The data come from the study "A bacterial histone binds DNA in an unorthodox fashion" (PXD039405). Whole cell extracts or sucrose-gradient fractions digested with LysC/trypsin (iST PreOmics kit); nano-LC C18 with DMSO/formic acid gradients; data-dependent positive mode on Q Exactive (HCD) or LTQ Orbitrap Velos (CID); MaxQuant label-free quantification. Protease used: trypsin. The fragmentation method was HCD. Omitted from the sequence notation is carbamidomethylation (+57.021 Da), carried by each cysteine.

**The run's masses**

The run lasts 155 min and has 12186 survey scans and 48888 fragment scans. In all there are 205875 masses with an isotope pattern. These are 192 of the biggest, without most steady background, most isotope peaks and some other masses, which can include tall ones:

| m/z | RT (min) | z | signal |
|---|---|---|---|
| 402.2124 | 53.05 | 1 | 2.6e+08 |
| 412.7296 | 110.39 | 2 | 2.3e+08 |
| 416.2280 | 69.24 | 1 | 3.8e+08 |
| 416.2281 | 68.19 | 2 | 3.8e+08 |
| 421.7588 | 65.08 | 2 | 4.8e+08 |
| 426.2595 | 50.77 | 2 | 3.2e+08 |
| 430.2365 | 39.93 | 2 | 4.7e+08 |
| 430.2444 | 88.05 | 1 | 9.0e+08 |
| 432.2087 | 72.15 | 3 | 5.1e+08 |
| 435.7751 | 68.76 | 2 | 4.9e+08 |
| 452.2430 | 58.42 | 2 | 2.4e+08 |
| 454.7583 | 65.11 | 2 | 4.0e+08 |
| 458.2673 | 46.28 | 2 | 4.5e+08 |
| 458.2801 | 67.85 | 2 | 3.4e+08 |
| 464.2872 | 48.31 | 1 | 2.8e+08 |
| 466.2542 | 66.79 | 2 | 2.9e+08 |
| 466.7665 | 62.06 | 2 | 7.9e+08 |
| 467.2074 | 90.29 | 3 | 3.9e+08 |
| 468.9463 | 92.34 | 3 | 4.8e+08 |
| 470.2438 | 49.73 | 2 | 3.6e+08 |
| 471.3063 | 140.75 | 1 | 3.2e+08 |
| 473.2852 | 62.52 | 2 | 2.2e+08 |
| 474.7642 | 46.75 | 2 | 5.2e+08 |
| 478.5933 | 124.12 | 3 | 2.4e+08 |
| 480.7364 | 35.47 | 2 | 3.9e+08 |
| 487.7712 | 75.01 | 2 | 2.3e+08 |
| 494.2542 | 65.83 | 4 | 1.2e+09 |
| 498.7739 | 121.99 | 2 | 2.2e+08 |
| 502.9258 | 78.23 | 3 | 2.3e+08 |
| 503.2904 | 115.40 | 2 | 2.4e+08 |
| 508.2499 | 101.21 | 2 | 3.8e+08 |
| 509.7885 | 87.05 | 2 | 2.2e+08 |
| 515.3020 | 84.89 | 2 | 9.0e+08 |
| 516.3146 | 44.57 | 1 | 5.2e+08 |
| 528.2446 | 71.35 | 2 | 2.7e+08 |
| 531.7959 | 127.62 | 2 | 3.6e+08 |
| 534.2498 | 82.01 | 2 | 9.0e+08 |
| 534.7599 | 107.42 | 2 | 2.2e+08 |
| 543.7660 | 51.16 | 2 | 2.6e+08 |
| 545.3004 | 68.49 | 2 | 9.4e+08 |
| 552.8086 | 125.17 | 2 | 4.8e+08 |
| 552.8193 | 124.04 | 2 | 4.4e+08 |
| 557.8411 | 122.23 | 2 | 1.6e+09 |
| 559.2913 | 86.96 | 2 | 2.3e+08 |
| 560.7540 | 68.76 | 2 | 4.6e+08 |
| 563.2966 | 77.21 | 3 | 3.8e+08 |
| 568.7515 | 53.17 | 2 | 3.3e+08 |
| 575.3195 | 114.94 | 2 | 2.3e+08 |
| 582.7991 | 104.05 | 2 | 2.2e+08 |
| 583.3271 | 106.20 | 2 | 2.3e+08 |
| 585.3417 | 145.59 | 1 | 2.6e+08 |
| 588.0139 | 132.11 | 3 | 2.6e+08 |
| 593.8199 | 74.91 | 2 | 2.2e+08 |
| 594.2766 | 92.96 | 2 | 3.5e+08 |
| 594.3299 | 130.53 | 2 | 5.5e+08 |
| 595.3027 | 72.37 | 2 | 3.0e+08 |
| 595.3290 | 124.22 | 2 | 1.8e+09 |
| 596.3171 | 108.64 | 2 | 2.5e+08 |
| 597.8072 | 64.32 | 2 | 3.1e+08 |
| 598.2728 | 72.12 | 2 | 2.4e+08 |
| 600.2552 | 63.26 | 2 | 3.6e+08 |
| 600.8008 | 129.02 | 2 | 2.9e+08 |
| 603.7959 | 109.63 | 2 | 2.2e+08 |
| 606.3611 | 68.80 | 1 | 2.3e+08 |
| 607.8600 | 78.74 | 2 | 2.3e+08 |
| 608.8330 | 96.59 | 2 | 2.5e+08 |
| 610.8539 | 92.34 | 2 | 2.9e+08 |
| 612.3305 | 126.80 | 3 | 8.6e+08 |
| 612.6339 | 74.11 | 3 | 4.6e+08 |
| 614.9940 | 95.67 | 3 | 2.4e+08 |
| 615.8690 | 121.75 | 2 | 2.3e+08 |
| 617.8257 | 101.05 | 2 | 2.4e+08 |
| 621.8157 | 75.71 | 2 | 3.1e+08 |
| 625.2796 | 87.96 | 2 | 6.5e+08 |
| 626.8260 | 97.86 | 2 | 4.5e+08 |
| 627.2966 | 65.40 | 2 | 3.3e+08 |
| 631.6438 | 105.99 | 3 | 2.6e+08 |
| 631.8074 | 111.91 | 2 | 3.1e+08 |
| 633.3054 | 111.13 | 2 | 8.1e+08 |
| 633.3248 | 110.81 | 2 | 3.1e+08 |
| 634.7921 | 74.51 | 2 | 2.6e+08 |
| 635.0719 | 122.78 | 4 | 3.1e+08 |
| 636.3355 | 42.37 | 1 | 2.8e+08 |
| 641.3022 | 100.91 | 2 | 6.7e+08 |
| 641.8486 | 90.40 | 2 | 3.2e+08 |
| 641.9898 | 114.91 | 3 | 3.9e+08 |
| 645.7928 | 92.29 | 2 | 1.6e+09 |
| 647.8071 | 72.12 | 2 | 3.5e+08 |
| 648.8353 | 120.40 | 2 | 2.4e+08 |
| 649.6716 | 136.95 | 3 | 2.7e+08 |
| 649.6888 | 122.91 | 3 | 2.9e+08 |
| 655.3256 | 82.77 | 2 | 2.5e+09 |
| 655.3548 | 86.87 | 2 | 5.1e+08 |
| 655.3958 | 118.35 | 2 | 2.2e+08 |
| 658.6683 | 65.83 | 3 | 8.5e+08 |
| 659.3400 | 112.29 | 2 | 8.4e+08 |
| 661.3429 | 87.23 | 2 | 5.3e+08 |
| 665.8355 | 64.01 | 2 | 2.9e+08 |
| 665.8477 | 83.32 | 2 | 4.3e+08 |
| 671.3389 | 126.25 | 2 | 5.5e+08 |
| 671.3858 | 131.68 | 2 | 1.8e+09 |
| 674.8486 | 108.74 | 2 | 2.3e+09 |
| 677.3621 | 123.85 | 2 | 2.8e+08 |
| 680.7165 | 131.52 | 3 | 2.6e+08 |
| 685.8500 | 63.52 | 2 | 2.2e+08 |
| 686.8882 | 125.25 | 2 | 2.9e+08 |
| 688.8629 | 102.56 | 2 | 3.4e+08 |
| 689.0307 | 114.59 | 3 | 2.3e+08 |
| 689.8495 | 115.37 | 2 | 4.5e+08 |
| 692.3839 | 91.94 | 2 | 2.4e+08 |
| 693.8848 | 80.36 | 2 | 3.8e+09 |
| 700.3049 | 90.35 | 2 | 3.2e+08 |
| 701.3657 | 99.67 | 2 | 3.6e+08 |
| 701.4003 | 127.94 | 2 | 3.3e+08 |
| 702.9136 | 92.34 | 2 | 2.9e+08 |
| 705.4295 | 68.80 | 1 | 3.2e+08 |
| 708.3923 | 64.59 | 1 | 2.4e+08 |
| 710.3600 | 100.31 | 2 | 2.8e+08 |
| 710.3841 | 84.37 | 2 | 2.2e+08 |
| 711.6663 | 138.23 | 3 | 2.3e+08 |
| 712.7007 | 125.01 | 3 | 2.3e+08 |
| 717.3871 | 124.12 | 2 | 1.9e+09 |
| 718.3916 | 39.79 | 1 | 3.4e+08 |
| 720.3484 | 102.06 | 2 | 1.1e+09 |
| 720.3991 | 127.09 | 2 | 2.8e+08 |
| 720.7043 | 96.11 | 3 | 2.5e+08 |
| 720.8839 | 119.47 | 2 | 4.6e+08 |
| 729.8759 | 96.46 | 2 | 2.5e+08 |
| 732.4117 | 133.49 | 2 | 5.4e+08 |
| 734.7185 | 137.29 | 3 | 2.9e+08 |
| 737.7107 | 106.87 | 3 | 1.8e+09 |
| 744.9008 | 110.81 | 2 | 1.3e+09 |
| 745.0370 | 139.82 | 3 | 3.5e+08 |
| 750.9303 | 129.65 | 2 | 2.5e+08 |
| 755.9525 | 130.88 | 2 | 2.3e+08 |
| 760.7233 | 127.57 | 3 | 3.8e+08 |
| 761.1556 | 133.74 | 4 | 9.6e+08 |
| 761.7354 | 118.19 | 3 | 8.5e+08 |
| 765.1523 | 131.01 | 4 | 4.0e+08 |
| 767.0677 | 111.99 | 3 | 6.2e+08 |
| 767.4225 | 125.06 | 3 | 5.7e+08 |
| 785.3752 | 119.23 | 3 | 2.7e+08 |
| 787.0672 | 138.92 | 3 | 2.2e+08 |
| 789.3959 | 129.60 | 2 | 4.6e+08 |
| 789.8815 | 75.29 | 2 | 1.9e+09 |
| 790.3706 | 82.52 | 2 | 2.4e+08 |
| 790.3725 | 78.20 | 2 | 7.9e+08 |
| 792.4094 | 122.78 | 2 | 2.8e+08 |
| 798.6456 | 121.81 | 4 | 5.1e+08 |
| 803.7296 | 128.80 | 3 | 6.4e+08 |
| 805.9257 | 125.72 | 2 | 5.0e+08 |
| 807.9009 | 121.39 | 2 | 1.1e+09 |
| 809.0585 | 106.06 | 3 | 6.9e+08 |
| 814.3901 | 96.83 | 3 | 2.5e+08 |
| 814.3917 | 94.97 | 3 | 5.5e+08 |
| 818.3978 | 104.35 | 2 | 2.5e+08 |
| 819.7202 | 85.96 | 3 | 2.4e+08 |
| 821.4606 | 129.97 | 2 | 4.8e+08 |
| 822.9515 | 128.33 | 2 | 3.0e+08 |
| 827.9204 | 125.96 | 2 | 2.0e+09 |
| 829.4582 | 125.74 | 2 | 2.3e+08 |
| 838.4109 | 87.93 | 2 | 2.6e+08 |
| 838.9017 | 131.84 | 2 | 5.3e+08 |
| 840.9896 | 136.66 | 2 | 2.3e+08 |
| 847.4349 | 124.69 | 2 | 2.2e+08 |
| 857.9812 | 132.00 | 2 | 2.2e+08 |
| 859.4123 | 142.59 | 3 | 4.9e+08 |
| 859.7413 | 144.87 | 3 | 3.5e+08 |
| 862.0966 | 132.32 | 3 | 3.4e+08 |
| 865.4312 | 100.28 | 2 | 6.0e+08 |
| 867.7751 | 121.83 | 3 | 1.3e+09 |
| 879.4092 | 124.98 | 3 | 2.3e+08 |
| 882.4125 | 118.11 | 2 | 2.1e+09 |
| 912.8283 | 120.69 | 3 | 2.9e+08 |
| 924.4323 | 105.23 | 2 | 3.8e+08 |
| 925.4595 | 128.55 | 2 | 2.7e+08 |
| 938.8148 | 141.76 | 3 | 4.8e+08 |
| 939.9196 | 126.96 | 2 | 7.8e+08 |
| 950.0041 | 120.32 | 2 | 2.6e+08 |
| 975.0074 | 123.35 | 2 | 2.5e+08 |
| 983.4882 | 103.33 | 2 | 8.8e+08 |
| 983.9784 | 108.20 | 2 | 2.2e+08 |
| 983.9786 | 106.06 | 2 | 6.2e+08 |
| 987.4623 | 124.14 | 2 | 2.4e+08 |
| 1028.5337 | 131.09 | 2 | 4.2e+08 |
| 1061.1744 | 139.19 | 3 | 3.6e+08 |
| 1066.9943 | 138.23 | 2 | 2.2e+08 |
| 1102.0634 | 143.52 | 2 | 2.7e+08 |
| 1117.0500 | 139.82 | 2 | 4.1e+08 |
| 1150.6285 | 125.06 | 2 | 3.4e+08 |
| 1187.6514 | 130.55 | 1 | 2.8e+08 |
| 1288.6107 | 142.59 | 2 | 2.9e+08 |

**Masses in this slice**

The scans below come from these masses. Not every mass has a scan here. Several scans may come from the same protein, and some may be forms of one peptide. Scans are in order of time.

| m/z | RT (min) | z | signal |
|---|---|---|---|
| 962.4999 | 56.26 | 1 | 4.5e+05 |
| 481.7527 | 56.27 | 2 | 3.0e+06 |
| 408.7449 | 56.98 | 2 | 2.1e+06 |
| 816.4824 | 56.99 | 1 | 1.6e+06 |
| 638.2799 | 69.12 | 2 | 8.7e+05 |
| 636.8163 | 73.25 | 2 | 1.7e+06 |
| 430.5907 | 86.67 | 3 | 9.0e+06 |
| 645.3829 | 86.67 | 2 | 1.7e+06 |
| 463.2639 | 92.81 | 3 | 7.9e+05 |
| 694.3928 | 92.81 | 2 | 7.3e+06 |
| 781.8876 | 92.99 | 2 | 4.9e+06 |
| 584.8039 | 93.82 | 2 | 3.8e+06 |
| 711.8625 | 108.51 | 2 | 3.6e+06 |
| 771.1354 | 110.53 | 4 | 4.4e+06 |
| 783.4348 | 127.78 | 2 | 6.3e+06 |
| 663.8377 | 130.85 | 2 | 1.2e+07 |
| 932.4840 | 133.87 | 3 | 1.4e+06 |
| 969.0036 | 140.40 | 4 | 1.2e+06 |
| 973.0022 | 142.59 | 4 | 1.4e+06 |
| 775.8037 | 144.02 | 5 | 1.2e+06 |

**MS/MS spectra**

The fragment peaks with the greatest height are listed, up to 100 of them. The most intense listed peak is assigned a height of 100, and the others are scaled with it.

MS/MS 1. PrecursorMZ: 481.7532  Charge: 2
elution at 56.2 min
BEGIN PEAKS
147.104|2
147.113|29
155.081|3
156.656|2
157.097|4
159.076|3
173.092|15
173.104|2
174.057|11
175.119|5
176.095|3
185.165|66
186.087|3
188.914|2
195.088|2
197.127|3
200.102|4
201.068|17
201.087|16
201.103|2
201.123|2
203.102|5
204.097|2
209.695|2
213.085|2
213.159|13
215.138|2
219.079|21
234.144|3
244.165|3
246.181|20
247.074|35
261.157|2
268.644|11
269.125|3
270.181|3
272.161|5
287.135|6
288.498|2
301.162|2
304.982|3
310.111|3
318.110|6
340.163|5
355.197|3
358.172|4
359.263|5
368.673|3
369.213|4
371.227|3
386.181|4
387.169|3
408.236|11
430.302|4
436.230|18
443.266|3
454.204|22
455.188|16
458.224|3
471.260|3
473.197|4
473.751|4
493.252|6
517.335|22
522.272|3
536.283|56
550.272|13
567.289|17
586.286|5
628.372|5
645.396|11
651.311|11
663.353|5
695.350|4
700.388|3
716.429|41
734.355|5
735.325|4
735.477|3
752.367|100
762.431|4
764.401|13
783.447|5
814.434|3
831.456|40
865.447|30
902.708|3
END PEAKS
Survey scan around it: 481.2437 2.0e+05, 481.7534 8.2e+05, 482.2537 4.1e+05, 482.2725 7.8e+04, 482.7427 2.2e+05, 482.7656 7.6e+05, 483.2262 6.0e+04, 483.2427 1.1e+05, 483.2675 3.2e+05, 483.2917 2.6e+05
Fragment matches: y1 147.113; y2 246.181; y3 359.263; y4 430.302; y5 517.335; y6 645.396; y7 716.429; y8 831.456; b2 247.074; b3 318.110; y8-NH3 814.434; a2 219.079; AQS-H2O internal 269.125; SAI internal 272.161; AQS internal 287.135; AQSA internal 358.172; SAIV internal 371.227
Candidate: MDAQSAIVK
How sure: secure

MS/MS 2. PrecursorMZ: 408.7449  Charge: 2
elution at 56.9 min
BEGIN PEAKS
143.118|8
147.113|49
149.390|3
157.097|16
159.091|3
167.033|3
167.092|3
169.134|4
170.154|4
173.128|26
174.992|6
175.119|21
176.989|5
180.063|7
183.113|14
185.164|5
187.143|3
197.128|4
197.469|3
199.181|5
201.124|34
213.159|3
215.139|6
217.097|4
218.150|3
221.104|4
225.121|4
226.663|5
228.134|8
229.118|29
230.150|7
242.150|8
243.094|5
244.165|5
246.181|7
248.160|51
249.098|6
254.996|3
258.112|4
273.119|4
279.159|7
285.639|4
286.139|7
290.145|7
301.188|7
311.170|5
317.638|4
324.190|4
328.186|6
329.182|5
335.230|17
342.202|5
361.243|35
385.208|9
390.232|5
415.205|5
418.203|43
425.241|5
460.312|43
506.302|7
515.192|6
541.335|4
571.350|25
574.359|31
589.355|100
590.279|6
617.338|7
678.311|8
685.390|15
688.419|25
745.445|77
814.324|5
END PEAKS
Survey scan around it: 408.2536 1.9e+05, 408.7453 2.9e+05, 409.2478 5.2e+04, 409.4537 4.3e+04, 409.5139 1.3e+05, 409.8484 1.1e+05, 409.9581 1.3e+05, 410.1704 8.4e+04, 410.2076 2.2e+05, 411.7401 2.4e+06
Fragment matches: y1 147.113; y2 248.160; y3 361.243; y4 460.312; y5 589.355; y6 688.419; y7 745.445; b3 228.134; y2-H2O 230.150; GV internal 157.097; VL-CO internal 185.164; LT-CO internal 187.143; LT-H2O internal 197.128; VE-CO internal 201.124; VL internal 213.159; LT internal 215.139; VE internal 229.118; GVE internal 286.139; EVL-H2O internal 324.190; VEV internal 328.186; EVL internal 342.202; GVEV internal 385.208
Candidate: AGVEVLTK
How sure: secure

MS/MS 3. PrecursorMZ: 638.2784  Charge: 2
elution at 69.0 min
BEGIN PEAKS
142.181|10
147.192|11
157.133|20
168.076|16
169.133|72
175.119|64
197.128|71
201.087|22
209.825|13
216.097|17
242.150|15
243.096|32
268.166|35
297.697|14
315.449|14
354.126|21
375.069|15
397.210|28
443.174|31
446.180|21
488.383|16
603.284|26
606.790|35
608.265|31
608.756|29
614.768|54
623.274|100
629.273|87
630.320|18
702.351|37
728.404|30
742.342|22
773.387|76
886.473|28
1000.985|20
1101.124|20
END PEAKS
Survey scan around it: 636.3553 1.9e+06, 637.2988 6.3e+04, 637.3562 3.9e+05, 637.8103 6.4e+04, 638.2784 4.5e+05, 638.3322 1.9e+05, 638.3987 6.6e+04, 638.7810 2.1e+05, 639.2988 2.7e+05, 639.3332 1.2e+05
Fragment matches: no assignments
Candidate: no peptide assigned

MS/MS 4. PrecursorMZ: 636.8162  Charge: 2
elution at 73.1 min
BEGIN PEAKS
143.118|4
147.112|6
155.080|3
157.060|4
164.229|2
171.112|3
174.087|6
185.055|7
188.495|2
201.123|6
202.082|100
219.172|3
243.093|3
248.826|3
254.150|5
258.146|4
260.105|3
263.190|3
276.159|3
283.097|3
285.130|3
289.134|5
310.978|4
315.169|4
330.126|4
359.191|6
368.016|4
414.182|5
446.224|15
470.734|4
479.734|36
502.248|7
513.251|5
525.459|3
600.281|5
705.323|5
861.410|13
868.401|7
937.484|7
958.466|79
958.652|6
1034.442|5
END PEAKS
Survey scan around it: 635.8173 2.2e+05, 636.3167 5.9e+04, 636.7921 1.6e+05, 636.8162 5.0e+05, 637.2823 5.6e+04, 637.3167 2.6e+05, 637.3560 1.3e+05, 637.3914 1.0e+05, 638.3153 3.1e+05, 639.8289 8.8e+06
Fragment matches: y1 147.112; y3 359.191; y4 446.224; y6 705.323; y8 861.410; y9 958.466; y9^2 479.734; b2 202.082; b3 315.169; y9-H2O^2 470.734; b2-NH3 185.055; a2 174.087; PG internal 155.080; PGV internal 254.150; VC internal 260.105; PGVC internal 414.182; PGVCV internal 513.251; PGVCVS internal 600.281
Candidate: SNIPGVCVSPDK
How sure: secure

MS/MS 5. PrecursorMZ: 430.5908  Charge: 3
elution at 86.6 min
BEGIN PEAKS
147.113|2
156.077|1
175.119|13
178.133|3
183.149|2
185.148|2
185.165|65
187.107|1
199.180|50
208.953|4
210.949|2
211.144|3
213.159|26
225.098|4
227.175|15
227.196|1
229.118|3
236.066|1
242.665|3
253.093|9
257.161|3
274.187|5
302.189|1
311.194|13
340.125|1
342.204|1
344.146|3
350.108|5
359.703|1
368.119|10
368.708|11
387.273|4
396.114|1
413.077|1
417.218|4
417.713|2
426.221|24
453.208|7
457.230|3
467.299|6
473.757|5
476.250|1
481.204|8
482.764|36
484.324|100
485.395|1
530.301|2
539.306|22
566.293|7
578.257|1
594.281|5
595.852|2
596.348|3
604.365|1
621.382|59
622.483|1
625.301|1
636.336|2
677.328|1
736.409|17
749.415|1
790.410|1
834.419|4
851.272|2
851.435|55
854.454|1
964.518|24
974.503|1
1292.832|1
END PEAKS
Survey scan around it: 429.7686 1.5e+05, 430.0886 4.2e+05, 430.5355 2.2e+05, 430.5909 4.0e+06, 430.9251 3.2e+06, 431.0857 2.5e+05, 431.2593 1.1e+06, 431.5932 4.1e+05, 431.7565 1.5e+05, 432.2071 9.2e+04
Fragment matches: y1 175.119; y2 274.187; y3 387.273; y4 484.324; y4^2 242.665; y5 621.382; y5^2 311.194; y6 736.409; y6^2 368.708; y7 851.435; y7^2 426.221; y8 964.518; y8^2 482.764; y9^2 539.306; y10^2 595.852; b2 213.159; y2-NH3 257.161; y4-NH3 467.299; y6-H2O^2 359.703; y7-H2O^2 417.218; y7-NH3^2 417.713; y8-H2O^2 473.757; y9-H2O^2 530.301; a2 185.165; PI-CO internal 183.149; LI-CO internal 199.180; PI internal 211.144; DH-CO internal 225.098; LI internal 227.175; ID internal 229.118; DH internal 253.093; IID internal 342.204; IDD internal 344.146; DDH internal 368.119; IIDD internal 457.230; IDDH internal 481.204
Candidate: VLIIDDHPIVR
How sure: secure

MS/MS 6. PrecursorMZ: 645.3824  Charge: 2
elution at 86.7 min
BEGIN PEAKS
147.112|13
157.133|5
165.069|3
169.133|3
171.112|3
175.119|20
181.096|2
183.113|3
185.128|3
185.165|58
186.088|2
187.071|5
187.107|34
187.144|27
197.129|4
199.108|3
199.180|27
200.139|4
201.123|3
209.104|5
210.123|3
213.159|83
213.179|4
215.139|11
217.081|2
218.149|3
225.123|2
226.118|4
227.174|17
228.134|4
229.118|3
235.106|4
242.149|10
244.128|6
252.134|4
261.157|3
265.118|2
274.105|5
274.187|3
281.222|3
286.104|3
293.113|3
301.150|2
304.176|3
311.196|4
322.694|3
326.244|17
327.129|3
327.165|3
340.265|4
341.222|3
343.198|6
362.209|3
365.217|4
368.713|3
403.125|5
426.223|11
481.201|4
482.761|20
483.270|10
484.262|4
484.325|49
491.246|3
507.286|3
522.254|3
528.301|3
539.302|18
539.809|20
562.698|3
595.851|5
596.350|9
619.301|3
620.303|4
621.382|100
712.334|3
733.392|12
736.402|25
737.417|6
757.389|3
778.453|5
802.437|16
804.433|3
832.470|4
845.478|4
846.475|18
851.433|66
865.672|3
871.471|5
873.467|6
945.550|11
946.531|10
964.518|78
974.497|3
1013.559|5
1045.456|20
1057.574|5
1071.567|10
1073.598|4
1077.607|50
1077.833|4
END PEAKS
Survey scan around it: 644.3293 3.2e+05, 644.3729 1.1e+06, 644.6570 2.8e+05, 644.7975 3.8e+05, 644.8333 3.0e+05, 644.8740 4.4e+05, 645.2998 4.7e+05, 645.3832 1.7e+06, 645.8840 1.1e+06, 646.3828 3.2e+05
Same neutral mass as scan 5, in a different charge state and at about the same time. Recurring here: scan 5's y6, y6^2, y7, y7^2, y8, y8^2, y9^2 and y10^2.
Fragment matches: y1 175.119; y2 274.187; y4 484.325; y5 621.382; y5^2 311.196; y6 736.402; y6^2 368.713; y7 851.433; y7^2 426.223; y8 964.518; y8^2 482.761; y9 1077.607; y9^2 539.302; y10^2 595.851; b2 213.159; b3 326.244; a2 185.165; LI-CO internal 199.180; ID-CO internal 201.123; LI internal 227.174; ID internal 229.118; IDDH internal 481.201; y9^2 isotope 539.809
Candidate: VLIIDDHPIVR
How sure: secure

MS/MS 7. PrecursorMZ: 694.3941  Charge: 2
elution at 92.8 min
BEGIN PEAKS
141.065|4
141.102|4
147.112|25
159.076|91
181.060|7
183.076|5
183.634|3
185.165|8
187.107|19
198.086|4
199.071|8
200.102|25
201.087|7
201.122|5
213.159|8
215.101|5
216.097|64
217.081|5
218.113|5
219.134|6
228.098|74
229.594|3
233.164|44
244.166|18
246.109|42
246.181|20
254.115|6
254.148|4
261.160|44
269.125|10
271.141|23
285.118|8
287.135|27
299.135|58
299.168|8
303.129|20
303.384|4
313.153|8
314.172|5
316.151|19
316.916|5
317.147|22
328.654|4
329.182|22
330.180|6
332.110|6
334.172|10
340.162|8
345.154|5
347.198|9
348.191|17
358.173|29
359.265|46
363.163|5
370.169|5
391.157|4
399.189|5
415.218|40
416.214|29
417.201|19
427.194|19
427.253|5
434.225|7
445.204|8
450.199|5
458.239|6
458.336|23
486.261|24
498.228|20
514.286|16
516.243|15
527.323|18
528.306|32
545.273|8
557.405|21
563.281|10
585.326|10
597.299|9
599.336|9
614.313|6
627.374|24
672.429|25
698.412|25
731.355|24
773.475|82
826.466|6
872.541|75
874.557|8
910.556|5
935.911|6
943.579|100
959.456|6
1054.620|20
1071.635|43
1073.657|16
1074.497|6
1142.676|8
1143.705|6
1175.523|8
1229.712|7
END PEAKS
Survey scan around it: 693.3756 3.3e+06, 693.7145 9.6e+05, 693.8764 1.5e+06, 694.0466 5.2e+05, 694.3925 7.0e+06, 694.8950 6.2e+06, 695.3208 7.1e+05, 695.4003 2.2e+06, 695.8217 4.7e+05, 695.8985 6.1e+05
Fragment matches: y1 147.112; y2 246.181; y3 359.265; y4 458.336; y5 557.405; y6 672.429; y7 773.475; y8 872.541; y9 943.579; y10 1071.635; y11 1142.676; y12 1229.712; b2 159.076; b3 246.109; b4 317.147; b5 445.204; b6 516.243; y10-NH3 1054.620; y10-H2O^2 527.323; b2-H2O 141.065; b3-H2O 228.098; b4-H2O 299.135; b5-H2O 427.194; b6-H2O 498.228; b7-H2O 597.299; a3 218.113; VL-CO internal 185.165; DV-CO internal 187.107; TD-H2O internal 199.071; AQ internal 200.102; VT internal 201.122; VL internal 213.159; DV internal 215.101; TD internal 217.081; SAQ-H2O internal 269.125; AQA internal 271.141; SAQ internal 287.135; DVV internal 314.172; VTD internal 316.151; ASAQ internal 358.173; VTDV internal 415.218; DVVL internal 427.253
Candidate: SASAQAVTDVVLVK
How sure: secure

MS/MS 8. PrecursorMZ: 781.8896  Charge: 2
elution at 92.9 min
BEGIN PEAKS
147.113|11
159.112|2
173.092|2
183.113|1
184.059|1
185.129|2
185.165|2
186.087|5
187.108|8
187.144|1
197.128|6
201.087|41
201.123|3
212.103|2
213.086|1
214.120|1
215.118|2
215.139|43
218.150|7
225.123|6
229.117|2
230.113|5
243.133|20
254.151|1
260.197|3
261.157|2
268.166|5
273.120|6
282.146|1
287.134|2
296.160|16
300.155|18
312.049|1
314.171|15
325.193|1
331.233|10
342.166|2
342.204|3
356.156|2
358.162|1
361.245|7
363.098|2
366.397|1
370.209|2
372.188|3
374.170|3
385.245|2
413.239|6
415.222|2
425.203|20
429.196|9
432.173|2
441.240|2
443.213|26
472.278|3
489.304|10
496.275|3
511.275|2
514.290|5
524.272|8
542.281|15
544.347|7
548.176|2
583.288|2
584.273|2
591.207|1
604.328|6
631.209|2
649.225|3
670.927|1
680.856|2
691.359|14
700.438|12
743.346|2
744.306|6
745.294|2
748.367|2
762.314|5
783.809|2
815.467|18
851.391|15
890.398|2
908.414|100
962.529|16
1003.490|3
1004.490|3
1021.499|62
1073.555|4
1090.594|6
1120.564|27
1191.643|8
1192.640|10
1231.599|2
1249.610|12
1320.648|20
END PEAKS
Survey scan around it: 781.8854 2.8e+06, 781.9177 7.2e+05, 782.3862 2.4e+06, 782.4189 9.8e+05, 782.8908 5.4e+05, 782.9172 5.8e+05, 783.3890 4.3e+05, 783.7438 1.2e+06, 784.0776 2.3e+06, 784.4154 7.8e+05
Fragment matches: y1 147.113; y2 260.197; y3 361.245; y4 489.304; y5 604.328; y6 691.359; y7 851.391; y8 908.414; y9 1021.499; y10 1120.564; y11 1249.610; y12 1320.648; b2 243.133; b3 314.171; b4 443.213; b5 542.281; y4-NH3 472.278; y8-H2O 890.398; y9-H2O 1003.490; y11-H2O 1231.599; b2-H2O 225.123; b3-H2O 296.160; b4-H2O 425.203; b5-H2O 524.272; a2 215.139; a4 415.222; a5 514.290; AE-CO internal 173.092; IA internal 185.129; AE internal 201.087; EV-CO internal 201.123; QT-H2O internal 212.103; EV internal 229.117; QT internal 230.113; AEV-H2O internal 282.146; AEV internal 300.155; EVL internal 342.204; CSD internal 363.098; IAEV internal 413.239; SDQT internal 432.173; y9-H2O isotope 1004.490
Candidate: EIAEVLGCSDQTIK
How sure: secure

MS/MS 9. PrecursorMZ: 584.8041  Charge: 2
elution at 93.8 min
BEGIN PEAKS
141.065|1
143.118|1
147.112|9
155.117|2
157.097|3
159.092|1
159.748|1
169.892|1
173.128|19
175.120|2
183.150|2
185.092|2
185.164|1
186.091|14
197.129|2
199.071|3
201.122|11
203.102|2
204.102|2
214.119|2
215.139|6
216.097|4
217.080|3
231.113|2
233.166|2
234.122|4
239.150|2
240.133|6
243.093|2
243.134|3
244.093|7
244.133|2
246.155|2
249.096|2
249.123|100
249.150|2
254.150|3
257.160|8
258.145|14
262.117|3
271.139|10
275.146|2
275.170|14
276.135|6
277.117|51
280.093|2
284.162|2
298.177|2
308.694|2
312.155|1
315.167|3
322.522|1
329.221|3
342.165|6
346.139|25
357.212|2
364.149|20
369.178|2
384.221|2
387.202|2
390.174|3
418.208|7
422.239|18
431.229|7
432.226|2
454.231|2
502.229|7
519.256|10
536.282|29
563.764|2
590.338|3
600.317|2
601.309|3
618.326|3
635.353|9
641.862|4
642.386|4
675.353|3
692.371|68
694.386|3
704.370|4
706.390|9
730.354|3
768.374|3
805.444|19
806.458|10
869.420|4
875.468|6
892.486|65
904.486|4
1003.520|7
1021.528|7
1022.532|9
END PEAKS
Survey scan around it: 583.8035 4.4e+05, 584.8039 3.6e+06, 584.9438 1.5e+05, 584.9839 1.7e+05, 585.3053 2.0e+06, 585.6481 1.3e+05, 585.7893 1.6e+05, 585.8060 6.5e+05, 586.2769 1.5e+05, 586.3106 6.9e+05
Fragment matches: y1 147.112; y2 275.170; y3 422.239; y4 536.282; y5 635.353; y6 692.371; y8 892.486; y9 1021.528; b2 277.117; b3 364.149; y2-H2O 257.160; y2-NH3 258.145; y4-NH3 519.256; y5-NH3 618.326; y9-H2O 1003.520; b3-H2O 346.139; a2 249.123; GV internal 157.097; SL-CO internal 173.128; ES-H2O internal 199.071; SL internal 201.122; VN internal 214.119; ES internal 217.080; NF-CO internal 234.122; NF internal 262.117; GVN internal 271.139; FQ internal 276.135; SLGV internal 357.212; LGVN internal 384.221; NFQ internal 390.174; GVNF internal 418.208; y9 isotope 1022.532
Candidate: FESLGVNFQK
How sure: secure

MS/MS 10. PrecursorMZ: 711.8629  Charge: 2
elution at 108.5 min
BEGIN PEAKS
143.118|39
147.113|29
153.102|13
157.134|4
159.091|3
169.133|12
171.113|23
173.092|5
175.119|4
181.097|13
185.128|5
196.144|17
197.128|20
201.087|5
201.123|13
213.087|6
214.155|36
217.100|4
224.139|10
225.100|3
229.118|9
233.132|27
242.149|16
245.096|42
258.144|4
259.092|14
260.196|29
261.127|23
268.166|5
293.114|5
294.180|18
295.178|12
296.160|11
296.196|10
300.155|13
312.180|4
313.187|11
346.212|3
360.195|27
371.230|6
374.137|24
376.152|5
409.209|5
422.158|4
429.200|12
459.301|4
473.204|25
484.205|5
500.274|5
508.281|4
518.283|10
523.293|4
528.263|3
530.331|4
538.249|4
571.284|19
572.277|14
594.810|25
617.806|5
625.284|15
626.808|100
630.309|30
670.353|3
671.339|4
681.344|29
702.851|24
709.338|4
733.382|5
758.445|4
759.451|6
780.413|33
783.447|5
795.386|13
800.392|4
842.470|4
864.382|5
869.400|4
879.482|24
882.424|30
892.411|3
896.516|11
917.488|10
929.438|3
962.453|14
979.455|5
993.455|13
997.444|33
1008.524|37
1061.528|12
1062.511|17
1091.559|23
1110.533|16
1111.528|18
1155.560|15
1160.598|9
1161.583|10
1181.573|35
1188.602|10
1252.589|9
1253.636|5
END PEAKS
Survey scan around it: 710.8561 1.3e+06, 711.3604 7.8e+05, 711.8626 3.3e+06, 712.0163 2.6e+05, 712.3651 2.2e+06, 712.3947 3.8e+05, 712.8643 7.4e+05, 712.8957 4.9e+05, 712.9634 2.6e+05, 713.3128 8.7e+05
Fragment matches: y1 147.113; y2 294.180; y3 409.209; y4 538.249; y5 625.284; y7 795.386; y8 882.424; y9 997.444; y10 1110.533; y11 1181.573; b2 242.149; b3 313.187; b2-H2O 224.139; b3-H2O 295.178; b3-NH3 296.160; b5-H2O 523.293; b8-H2O 780.413; b11-H2O 1111.528; a2 214.155; prec-H2O^2 702.851; SGL internal 258.144; ALD internal 300.155
Candidate: QIALDSGLSEDFK
How sure: secure
Another precursor seems to contribute: GLPM[Oxidation]EVVYEELK (2+, m/z 711.86): b2 171.113; y2 260.196; b3 268.166; y4 518.283; y5 681.344; y7 879.482; y8 1008.524; y9 1155.560

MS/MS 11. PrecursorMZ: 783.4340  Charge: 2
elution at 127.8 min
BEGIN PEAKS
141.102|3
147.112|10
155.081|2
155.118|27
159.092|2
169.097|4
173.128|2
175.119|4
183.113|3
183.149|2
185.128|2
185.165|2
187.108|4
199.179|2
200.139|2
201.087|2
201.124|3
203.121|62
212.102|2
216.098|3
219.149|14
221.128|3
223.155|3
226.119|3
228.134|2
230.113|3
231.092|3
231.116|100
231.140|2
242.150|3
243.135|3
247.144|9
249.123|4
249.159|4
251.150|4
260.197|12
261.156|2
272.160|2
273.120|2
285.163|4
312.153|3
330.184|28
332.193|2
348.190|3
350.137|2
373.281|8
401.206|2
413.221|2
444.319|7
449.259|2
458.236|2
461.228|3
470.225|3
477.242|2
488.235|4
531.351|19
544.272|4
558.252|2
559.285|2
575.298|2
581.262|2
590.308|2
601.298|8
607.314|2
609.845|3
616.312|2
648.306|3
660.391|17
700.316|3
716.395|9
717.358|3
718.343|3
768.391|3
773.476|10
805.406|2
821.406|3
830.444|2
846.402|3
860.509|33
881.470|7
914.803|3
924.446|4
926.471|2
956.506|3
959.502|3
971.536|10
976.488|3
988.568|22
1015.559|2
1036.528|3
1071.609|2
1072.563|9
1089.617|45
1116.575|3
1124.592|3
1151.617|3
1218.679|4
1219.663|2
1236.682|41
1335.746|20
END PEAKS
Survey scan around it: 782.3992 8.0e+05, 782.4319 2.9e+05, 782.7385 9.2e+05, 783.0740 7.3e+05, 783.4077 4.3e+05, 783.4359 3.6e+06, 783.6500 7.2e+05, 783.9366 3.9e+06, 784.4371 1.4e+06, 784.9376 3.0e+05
Fragment matches: y1 147.112; y2 260.197; y3 373.281; y4 444.319; y5 531.351; y6 660.391; y7 773.476; y8 860.509; y9 988.568; y10 1089.617; y11 1236.682; y12 1335.746; b2 231.116; b3 330.184; y9-NH3 971.536; y10-H2O 1071.609; y11-H2O 1218.679; y11-NH3 1219.663; y11-H2O^2 609.845; a2 203.121; SL-CO internal 173.128; SL-H2O internal 183.113; AI internal 185.128; SL internal 201.124; TQ-H2O internal 212.102; QS internal 216.098; VF-CO internal 219.149; FT-CO internal 221.128; TQ internal 230.113; LE internal 243.135; VF internal 247.144; FT internal 249.123; SAI internal 272.160; VFT internal 348.190; LESA internal 401.206
Candidate: VMVFTQSLESAILK
How sure: secure

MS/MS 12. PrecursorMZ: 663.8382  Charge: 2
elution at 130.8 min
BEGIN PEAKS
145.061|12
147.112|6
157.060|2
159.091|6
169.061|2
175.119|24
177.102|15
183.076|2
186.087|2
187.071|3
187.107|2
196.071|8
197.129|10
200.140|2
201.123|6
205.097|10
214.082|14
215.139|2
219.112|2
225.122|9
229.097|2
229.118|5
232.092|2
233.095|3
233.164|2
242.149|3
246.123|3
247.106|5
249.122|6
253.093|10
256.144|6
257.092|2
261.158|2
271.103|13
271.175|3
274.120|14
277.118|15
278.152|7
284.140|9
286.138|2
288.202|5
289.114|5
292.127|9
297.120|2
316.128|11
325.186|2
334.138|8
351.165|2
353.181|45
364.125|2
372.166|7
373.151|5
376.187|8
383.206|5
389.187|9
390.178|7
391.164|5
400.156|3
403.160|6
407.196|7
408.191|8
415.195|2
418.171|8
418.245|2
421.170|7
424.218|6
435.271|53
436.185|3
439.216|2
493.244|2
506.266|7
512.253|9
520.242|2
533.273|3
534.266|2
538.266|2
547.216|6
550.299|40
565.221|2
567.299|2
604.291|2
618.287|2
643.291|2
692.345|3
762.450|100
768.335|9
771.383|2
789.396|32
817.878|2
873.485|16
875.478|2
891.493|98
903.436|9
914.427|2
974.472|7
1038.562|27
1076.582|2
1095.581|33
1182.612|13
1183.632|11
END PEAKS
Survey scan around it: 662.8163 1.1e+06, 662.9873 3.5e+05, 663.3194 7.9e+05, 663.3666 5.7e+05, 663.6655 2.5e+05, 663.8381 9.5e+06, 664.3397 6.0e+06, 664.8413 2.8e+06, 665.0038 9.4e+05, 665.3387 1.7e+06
Fragment matches: y1 175.119; y2 288.202; y3 435.271; y4 550.299; y6 762.450; y7 891.493; y8 1038.562; y9 1095.581; y10 1182.612; b2 145.061; b3 232.092; b4 289.114; b5 436.185; b6 565.221; y2-NH3 271.175; y3-NH3 418.245; y4-NH3 533.273; y7-H2O 873.485; b3-H2O 214.082; b4-H2O 271.103; b5-H2O 418.171; b6-H2O 547.216; GF-CO internal 177.102; EV-CO internal 201.123; GF internal 205.097; EV internal 229.118; FI-CO internal 233.164; FE-CO internal 249.122; FI internal 261.158; SGF-H2O internal 274.120; FE internal 277.118; SGF internal 292.127; GFE-H2O internal 316.128; GFE internal 334.138; FEV internal 376.187; SGFE internal 421.170
Candidate: GSSGFEVLDFIR
How sure: secure

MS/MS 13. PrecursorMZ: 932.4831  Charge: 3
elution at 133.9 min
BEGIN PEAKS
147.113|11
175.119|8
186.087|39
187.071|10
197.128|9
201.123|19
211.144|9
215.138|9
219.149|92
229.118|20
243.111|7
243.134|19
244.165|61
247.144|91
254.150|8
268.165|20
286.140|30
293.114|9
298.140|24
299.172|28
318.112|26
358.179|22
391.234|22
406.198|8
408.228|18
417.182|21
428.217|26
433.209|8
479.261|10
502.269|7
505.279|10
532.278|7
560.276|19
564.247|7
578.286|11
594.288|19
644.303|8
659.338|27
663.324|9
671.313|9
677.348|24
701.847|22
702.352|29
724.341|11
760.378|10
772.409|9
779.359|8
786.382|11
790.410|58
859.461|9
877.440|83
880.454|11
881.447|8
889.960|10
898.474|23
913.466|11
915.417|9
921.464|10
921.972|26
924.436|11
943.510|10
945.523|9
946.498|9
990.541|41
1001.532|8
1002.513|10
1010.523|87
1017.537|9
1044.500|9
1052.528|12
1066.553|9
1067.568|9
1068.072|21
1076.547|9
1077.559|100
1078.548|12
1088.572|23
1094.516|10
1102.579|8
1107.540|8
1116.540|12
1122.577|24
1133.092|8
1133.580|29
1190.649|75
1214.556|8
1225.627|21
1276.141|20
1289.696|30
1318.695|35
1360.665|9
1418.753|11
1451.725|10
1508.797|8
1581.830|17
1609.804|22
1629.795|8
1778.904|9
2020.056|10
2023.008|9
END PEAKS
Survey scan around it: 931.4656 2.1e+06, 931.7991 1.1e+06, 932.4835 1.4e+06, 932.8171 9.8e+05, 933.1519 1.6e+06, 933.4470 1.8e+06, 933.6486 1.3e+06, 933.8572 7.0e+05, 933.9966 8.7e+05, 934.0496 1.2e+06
Fragment matches: y1 147.113; y2 244.165; y3 391.234; y4 505.279; y9 1122.577; y11 1318.695; y14 1609.804; y18 2020.056; y18^2 1010.523; y22^2 1225.627; b2 247.144; b5 532.278; b6 663.324; b9 1002.513; y7-NH3 877.440; y18-H2O^2 1001.532; a2 219.149; IGP internal 268.165; VGE internal 286.140; PEA internal 298.140; GEM internal 318.112; VGEM internal 417.182; FVGE internal 433.209; PHPVPM internal 659.338
Candidate: VFVGEMIPEAIGPHPVPMFEINFPK
How sure: secure

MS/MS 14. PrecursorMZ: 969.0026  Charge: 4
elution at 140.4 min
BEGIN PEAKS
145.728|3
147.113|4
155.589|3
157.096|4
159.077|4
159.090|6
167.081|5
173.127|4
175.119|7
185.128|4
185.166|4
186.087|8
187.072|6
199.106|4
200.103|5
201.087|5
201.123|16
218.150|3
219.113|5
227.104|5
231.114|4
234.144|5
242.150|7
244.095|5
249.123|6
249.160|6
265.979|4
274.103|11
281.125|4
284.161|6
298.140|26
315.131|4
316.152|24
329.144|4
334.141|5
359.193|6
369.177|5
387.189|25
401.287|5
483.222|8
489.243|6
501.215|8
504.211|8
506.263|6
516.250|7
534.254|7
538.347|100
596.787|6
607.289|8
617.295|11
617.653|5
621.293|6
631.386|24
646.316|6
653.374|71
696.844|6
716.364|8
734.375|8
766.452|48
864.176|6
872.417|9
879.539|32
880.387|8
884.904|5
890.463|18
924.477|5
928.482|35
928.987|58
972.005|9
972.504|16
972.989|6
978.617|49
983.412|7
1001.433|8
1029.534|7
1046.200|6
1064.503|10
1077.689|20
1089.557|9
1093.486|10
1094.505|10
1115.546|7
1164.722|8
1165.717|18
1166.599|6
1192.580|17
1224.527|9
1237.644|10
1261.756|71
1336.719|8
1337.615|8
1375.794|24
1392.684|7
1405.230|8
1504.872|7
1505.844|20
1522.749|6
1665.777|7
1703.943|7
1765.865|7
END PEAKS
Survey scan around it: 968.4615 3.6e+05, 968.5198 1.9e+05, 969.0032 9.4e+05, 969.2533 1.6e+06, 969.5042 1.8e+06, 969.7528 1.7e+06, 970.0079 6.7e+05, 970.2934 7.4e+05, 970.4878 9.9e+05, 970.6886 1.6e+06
Fragment matches: y1 175.119; y3 401.287; y4 538.347; y5 653.374; y6 766.452; y7 879.539; y8 978.617; y9 1077.689; y10 1164.722; y11 1261.756; y11^2 631.386; y12 1375.794; y13 1504.872; y15 1703.943; y25^3 928.482; b2 201.123; b3 316.152; b4 387.189; b5 534.254; b7 734.375; b9 890.463; b3-H2O 298.140; b4-H2O 369.177; b5-H2O 516.250; b6-H2O 617.295; b7-H2O 716.364; a2 173.127; a4 359.193; a5 506.263; VG internal 157.096; DA-CO internal 159.077; AL internal 185.128; DA internal 187.072; QA internal 200.103; EA internal 201.087; AF internal 219.113; FT-H2O internal 231.114; LQ internal 242.150; EN internal 244.095; FT internal 249.123; SDA internal 274.103; PSV internal 284.161; AEN internal 315.131; QAE internal 329.144; DAF internal 334.141
Candidate: LSDAFTVVGEAEDAAHALQMIQAENPSVVLLDHLLR
How sure: secure

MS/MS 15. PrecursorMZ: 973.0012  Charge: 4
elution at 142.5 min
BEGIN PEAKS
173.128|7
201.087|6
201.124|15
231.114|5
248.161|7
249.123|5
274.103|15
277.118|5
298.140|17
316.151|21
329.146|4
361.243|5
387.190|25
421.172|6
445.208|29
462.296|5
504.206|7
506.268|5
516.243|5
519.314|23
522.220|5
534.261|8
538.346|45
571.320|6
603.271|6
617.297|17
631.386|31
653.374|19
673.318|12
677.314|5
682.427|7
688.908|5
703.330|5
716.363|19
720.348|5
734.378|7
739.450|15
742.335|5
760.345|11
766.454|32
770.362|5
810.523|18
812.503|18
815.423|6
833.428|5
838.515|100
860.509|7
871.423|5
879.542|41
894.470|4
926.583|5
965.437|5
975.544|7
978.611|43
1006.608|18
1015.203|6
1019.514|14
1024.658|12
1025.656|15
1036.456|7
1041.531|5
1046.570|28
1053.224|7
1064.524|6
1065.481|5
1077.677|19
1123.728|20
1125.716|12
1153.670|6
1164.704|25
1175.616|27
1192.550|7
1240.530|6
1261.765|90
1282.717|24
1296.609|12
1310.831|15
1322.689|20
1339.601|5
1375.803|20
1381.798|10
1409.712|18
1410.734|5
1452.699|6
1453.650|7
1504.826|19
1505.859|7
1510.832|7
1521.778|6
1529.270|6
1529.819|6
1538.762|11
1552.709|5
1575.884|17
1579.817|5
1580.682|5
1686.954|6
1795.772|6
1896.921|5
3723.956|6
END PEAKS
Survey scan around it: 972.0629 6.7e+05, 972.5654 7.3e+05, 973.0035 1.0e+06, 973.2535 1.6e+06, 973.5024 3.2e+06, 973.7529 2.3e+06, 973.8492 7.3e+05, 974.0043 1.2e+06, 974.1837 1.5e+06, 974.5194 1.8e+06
Compared with scan 14, the neutral mass is about 15.99 Da heavier. The peaks in common include scan 14's y6, y7, y8, y9, y10, y11, y11^2 and y12.
Fragment matches: y4 538.346; y5 653.374; y6 766.454; y7 879.542; y8 978.611; y9 1077.677; y10 1164.704; y11 1261.765; y11^2 631.386; y12 1375.803; y13 1504.826; y14 1575.884; y18^2 1046.570; b2 201.124; b3 316.151; b4 387.190; b5 534.261; b7 734.378; b8 833.428; b10 1019.514; b3-H2O 298.140; b5-H2O 516.243; b6-H2O 617.297; b7-H2O 716.363; b8-H2O 815.423; a2 173.128; EA internal 201.087; FT-H2O internal 231.114; FT internal 249.123; SDA internal 274.103; QAE internal 329.146; SDAF internal 421.172
Candidate: LSDAFTVVGEAEDAAHALQM[Oxidation]IQAENPSVVLLDHLLR
How sure: secure

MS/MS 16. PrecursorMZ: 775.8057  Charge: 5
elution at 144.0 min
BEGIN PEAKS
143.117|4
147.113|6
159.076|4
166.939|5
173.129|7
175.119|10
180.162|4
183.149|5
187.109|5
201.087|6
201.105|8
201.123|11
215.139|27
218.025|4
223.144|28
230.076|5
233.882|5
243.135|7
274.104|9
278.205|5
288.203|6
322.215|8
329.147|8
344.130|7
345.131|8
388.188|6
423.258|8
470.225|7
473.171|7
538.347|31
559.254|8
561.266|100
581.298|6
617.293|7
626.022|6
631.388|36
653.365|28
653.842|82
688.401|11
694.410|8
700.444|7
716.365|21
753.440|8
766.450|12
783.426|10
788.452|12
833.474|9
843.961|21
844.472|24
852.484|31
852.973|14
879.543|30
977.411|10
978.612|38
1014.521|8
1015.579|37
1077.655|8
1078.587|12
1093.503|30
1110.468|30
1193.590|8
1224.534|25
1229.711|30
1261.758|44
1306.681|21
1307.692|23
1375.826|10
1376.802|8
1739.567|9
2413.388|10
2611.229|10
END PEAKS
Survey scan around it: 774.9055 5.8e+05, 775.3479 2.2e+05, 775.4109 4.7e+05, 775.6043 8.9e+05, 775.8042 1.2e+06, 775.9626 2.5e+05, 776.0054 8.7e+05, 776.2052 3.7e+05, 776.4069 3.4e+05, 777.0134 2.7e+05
Fragment matches: y1 175.119; y2 288.203; y4 538.347; y5 653.365; y6 766.450; y7 879.543; y8 978.612; y11 1261.758; y11^2 631.388; y12 1375.826; y12^2 688.401; y14^2 788.452; y15^2 852.484; b2 201.123; y15-NH3^2 843.961; b6-H2O 617.293; b7-H2O 716.365; a2 173.129; SDA internal 274.104; QAE internal 329.147
Candidate: LSDAFTVVGEAEDAAHALQMIQAENPSVVLLDHLLR picked at isotope +2
How sure: probable

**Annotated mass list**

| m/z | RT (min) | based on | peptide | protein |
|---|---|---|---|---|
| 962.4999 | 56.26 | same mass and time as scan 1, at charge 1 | MDAQSAIVK | Hyperpolarization-activated, cyclic nucleotide-gated K (Q6MJQ6) |
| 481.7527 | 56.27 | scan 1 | MDAQSAIVK | Hyperpolarization-activated, cyclic nucleotide-gated K (Q6MJQ6) |
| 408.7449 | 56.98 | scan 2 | AGVEVLTK | Two-component response regulator (Q6ML78) |
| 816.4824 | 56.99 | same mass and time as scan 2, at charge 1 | AGVEVLTK | Two-component response regulator (Q6ML78) |
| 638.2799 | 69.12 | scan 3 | not assigned | - |
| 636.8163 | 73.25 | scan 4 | SNIPGVCVSPDK | gloA |
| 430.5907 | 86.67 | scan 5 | VLIIDDHPIVR | Two-component response regulator (Q6ML78) |
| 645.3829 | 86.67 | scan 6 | VLIIDDHPIVR | Two-component response regulator (Q6ML78) |
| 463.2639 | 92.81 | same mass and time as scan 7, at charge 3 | SASAQAVTDVVLVK | Hyperpolarization-activated, cyclic nucleotide-gated K (Q6MJQ6) |
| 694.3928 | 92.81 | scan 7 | SASAQAVTDVVLVK | Hyperpolarization-activated, cyclic nucleotide-gated K (Q6MJQ6) |
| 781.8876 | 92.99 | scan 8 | EIAEVLGCSDQTIK | Two-component response regulator (Q6ML78) |
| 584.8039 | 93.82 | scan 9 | FESLGVNFQK | gloA |
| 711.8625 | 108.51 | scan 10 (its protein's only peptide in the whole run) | QIALDSGLSEDFK | ydeI (rests on one peptide) |
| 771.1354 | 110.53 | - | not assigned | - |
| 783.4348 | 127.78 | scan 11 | VMVFTQSLESAILK | Two-component response regulator (Q6ML78) |
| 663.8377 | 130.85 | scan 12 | GSSGFEVLDFIR | Two-component response regulator (Q6ML78) |
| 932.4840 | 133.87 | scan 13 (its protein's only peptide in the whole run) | VFVGEMIPEAIGPHPVPMFEINFPK | dopA (rests on one peptide) |
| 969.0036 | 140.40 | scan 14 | LSDAFTVVGEAEDAAHALQMIQAENPSVVLLDHLLR | Two-component response regulator (Q6ML78) |
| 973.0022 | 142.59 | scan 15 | LSDAFTVVGEAEDAAHALQM[Oxidation]IQAENPSVVLLDHLLR | Two-component response regulator (Q6ML78) |
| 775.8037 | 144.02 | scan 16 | LSDAFTVVGEAEDAAHALQMIQAENPSVVLLDHLLR picked at isotope +2 | Two-component response regulator (Q6ML78) |

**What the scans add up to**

- Scans 1 and 7: 2 peptides of Hyperpolarization-activated, cyclic nucleotide-gated K (Bd2713, Q6MJQ6). These scans cover residues 1-9 and 71-84 of its 130 residues.
- Scans 2, 5, 6, 8, 11, 12, 14, 15 and 16: 6 peptides of Two-component response regulator (Bd2139, Q6ML78). These scans cover residues 6-16, 26-73, 81-94, 139-146 and 163-176 of its 204 residues.
- Scans 4 and 9: 2 peptides of Lactoylglutathione lyase (gloA, Q6MJD2). These scans cover residues 2-13 and 131-140 of its 169 residues.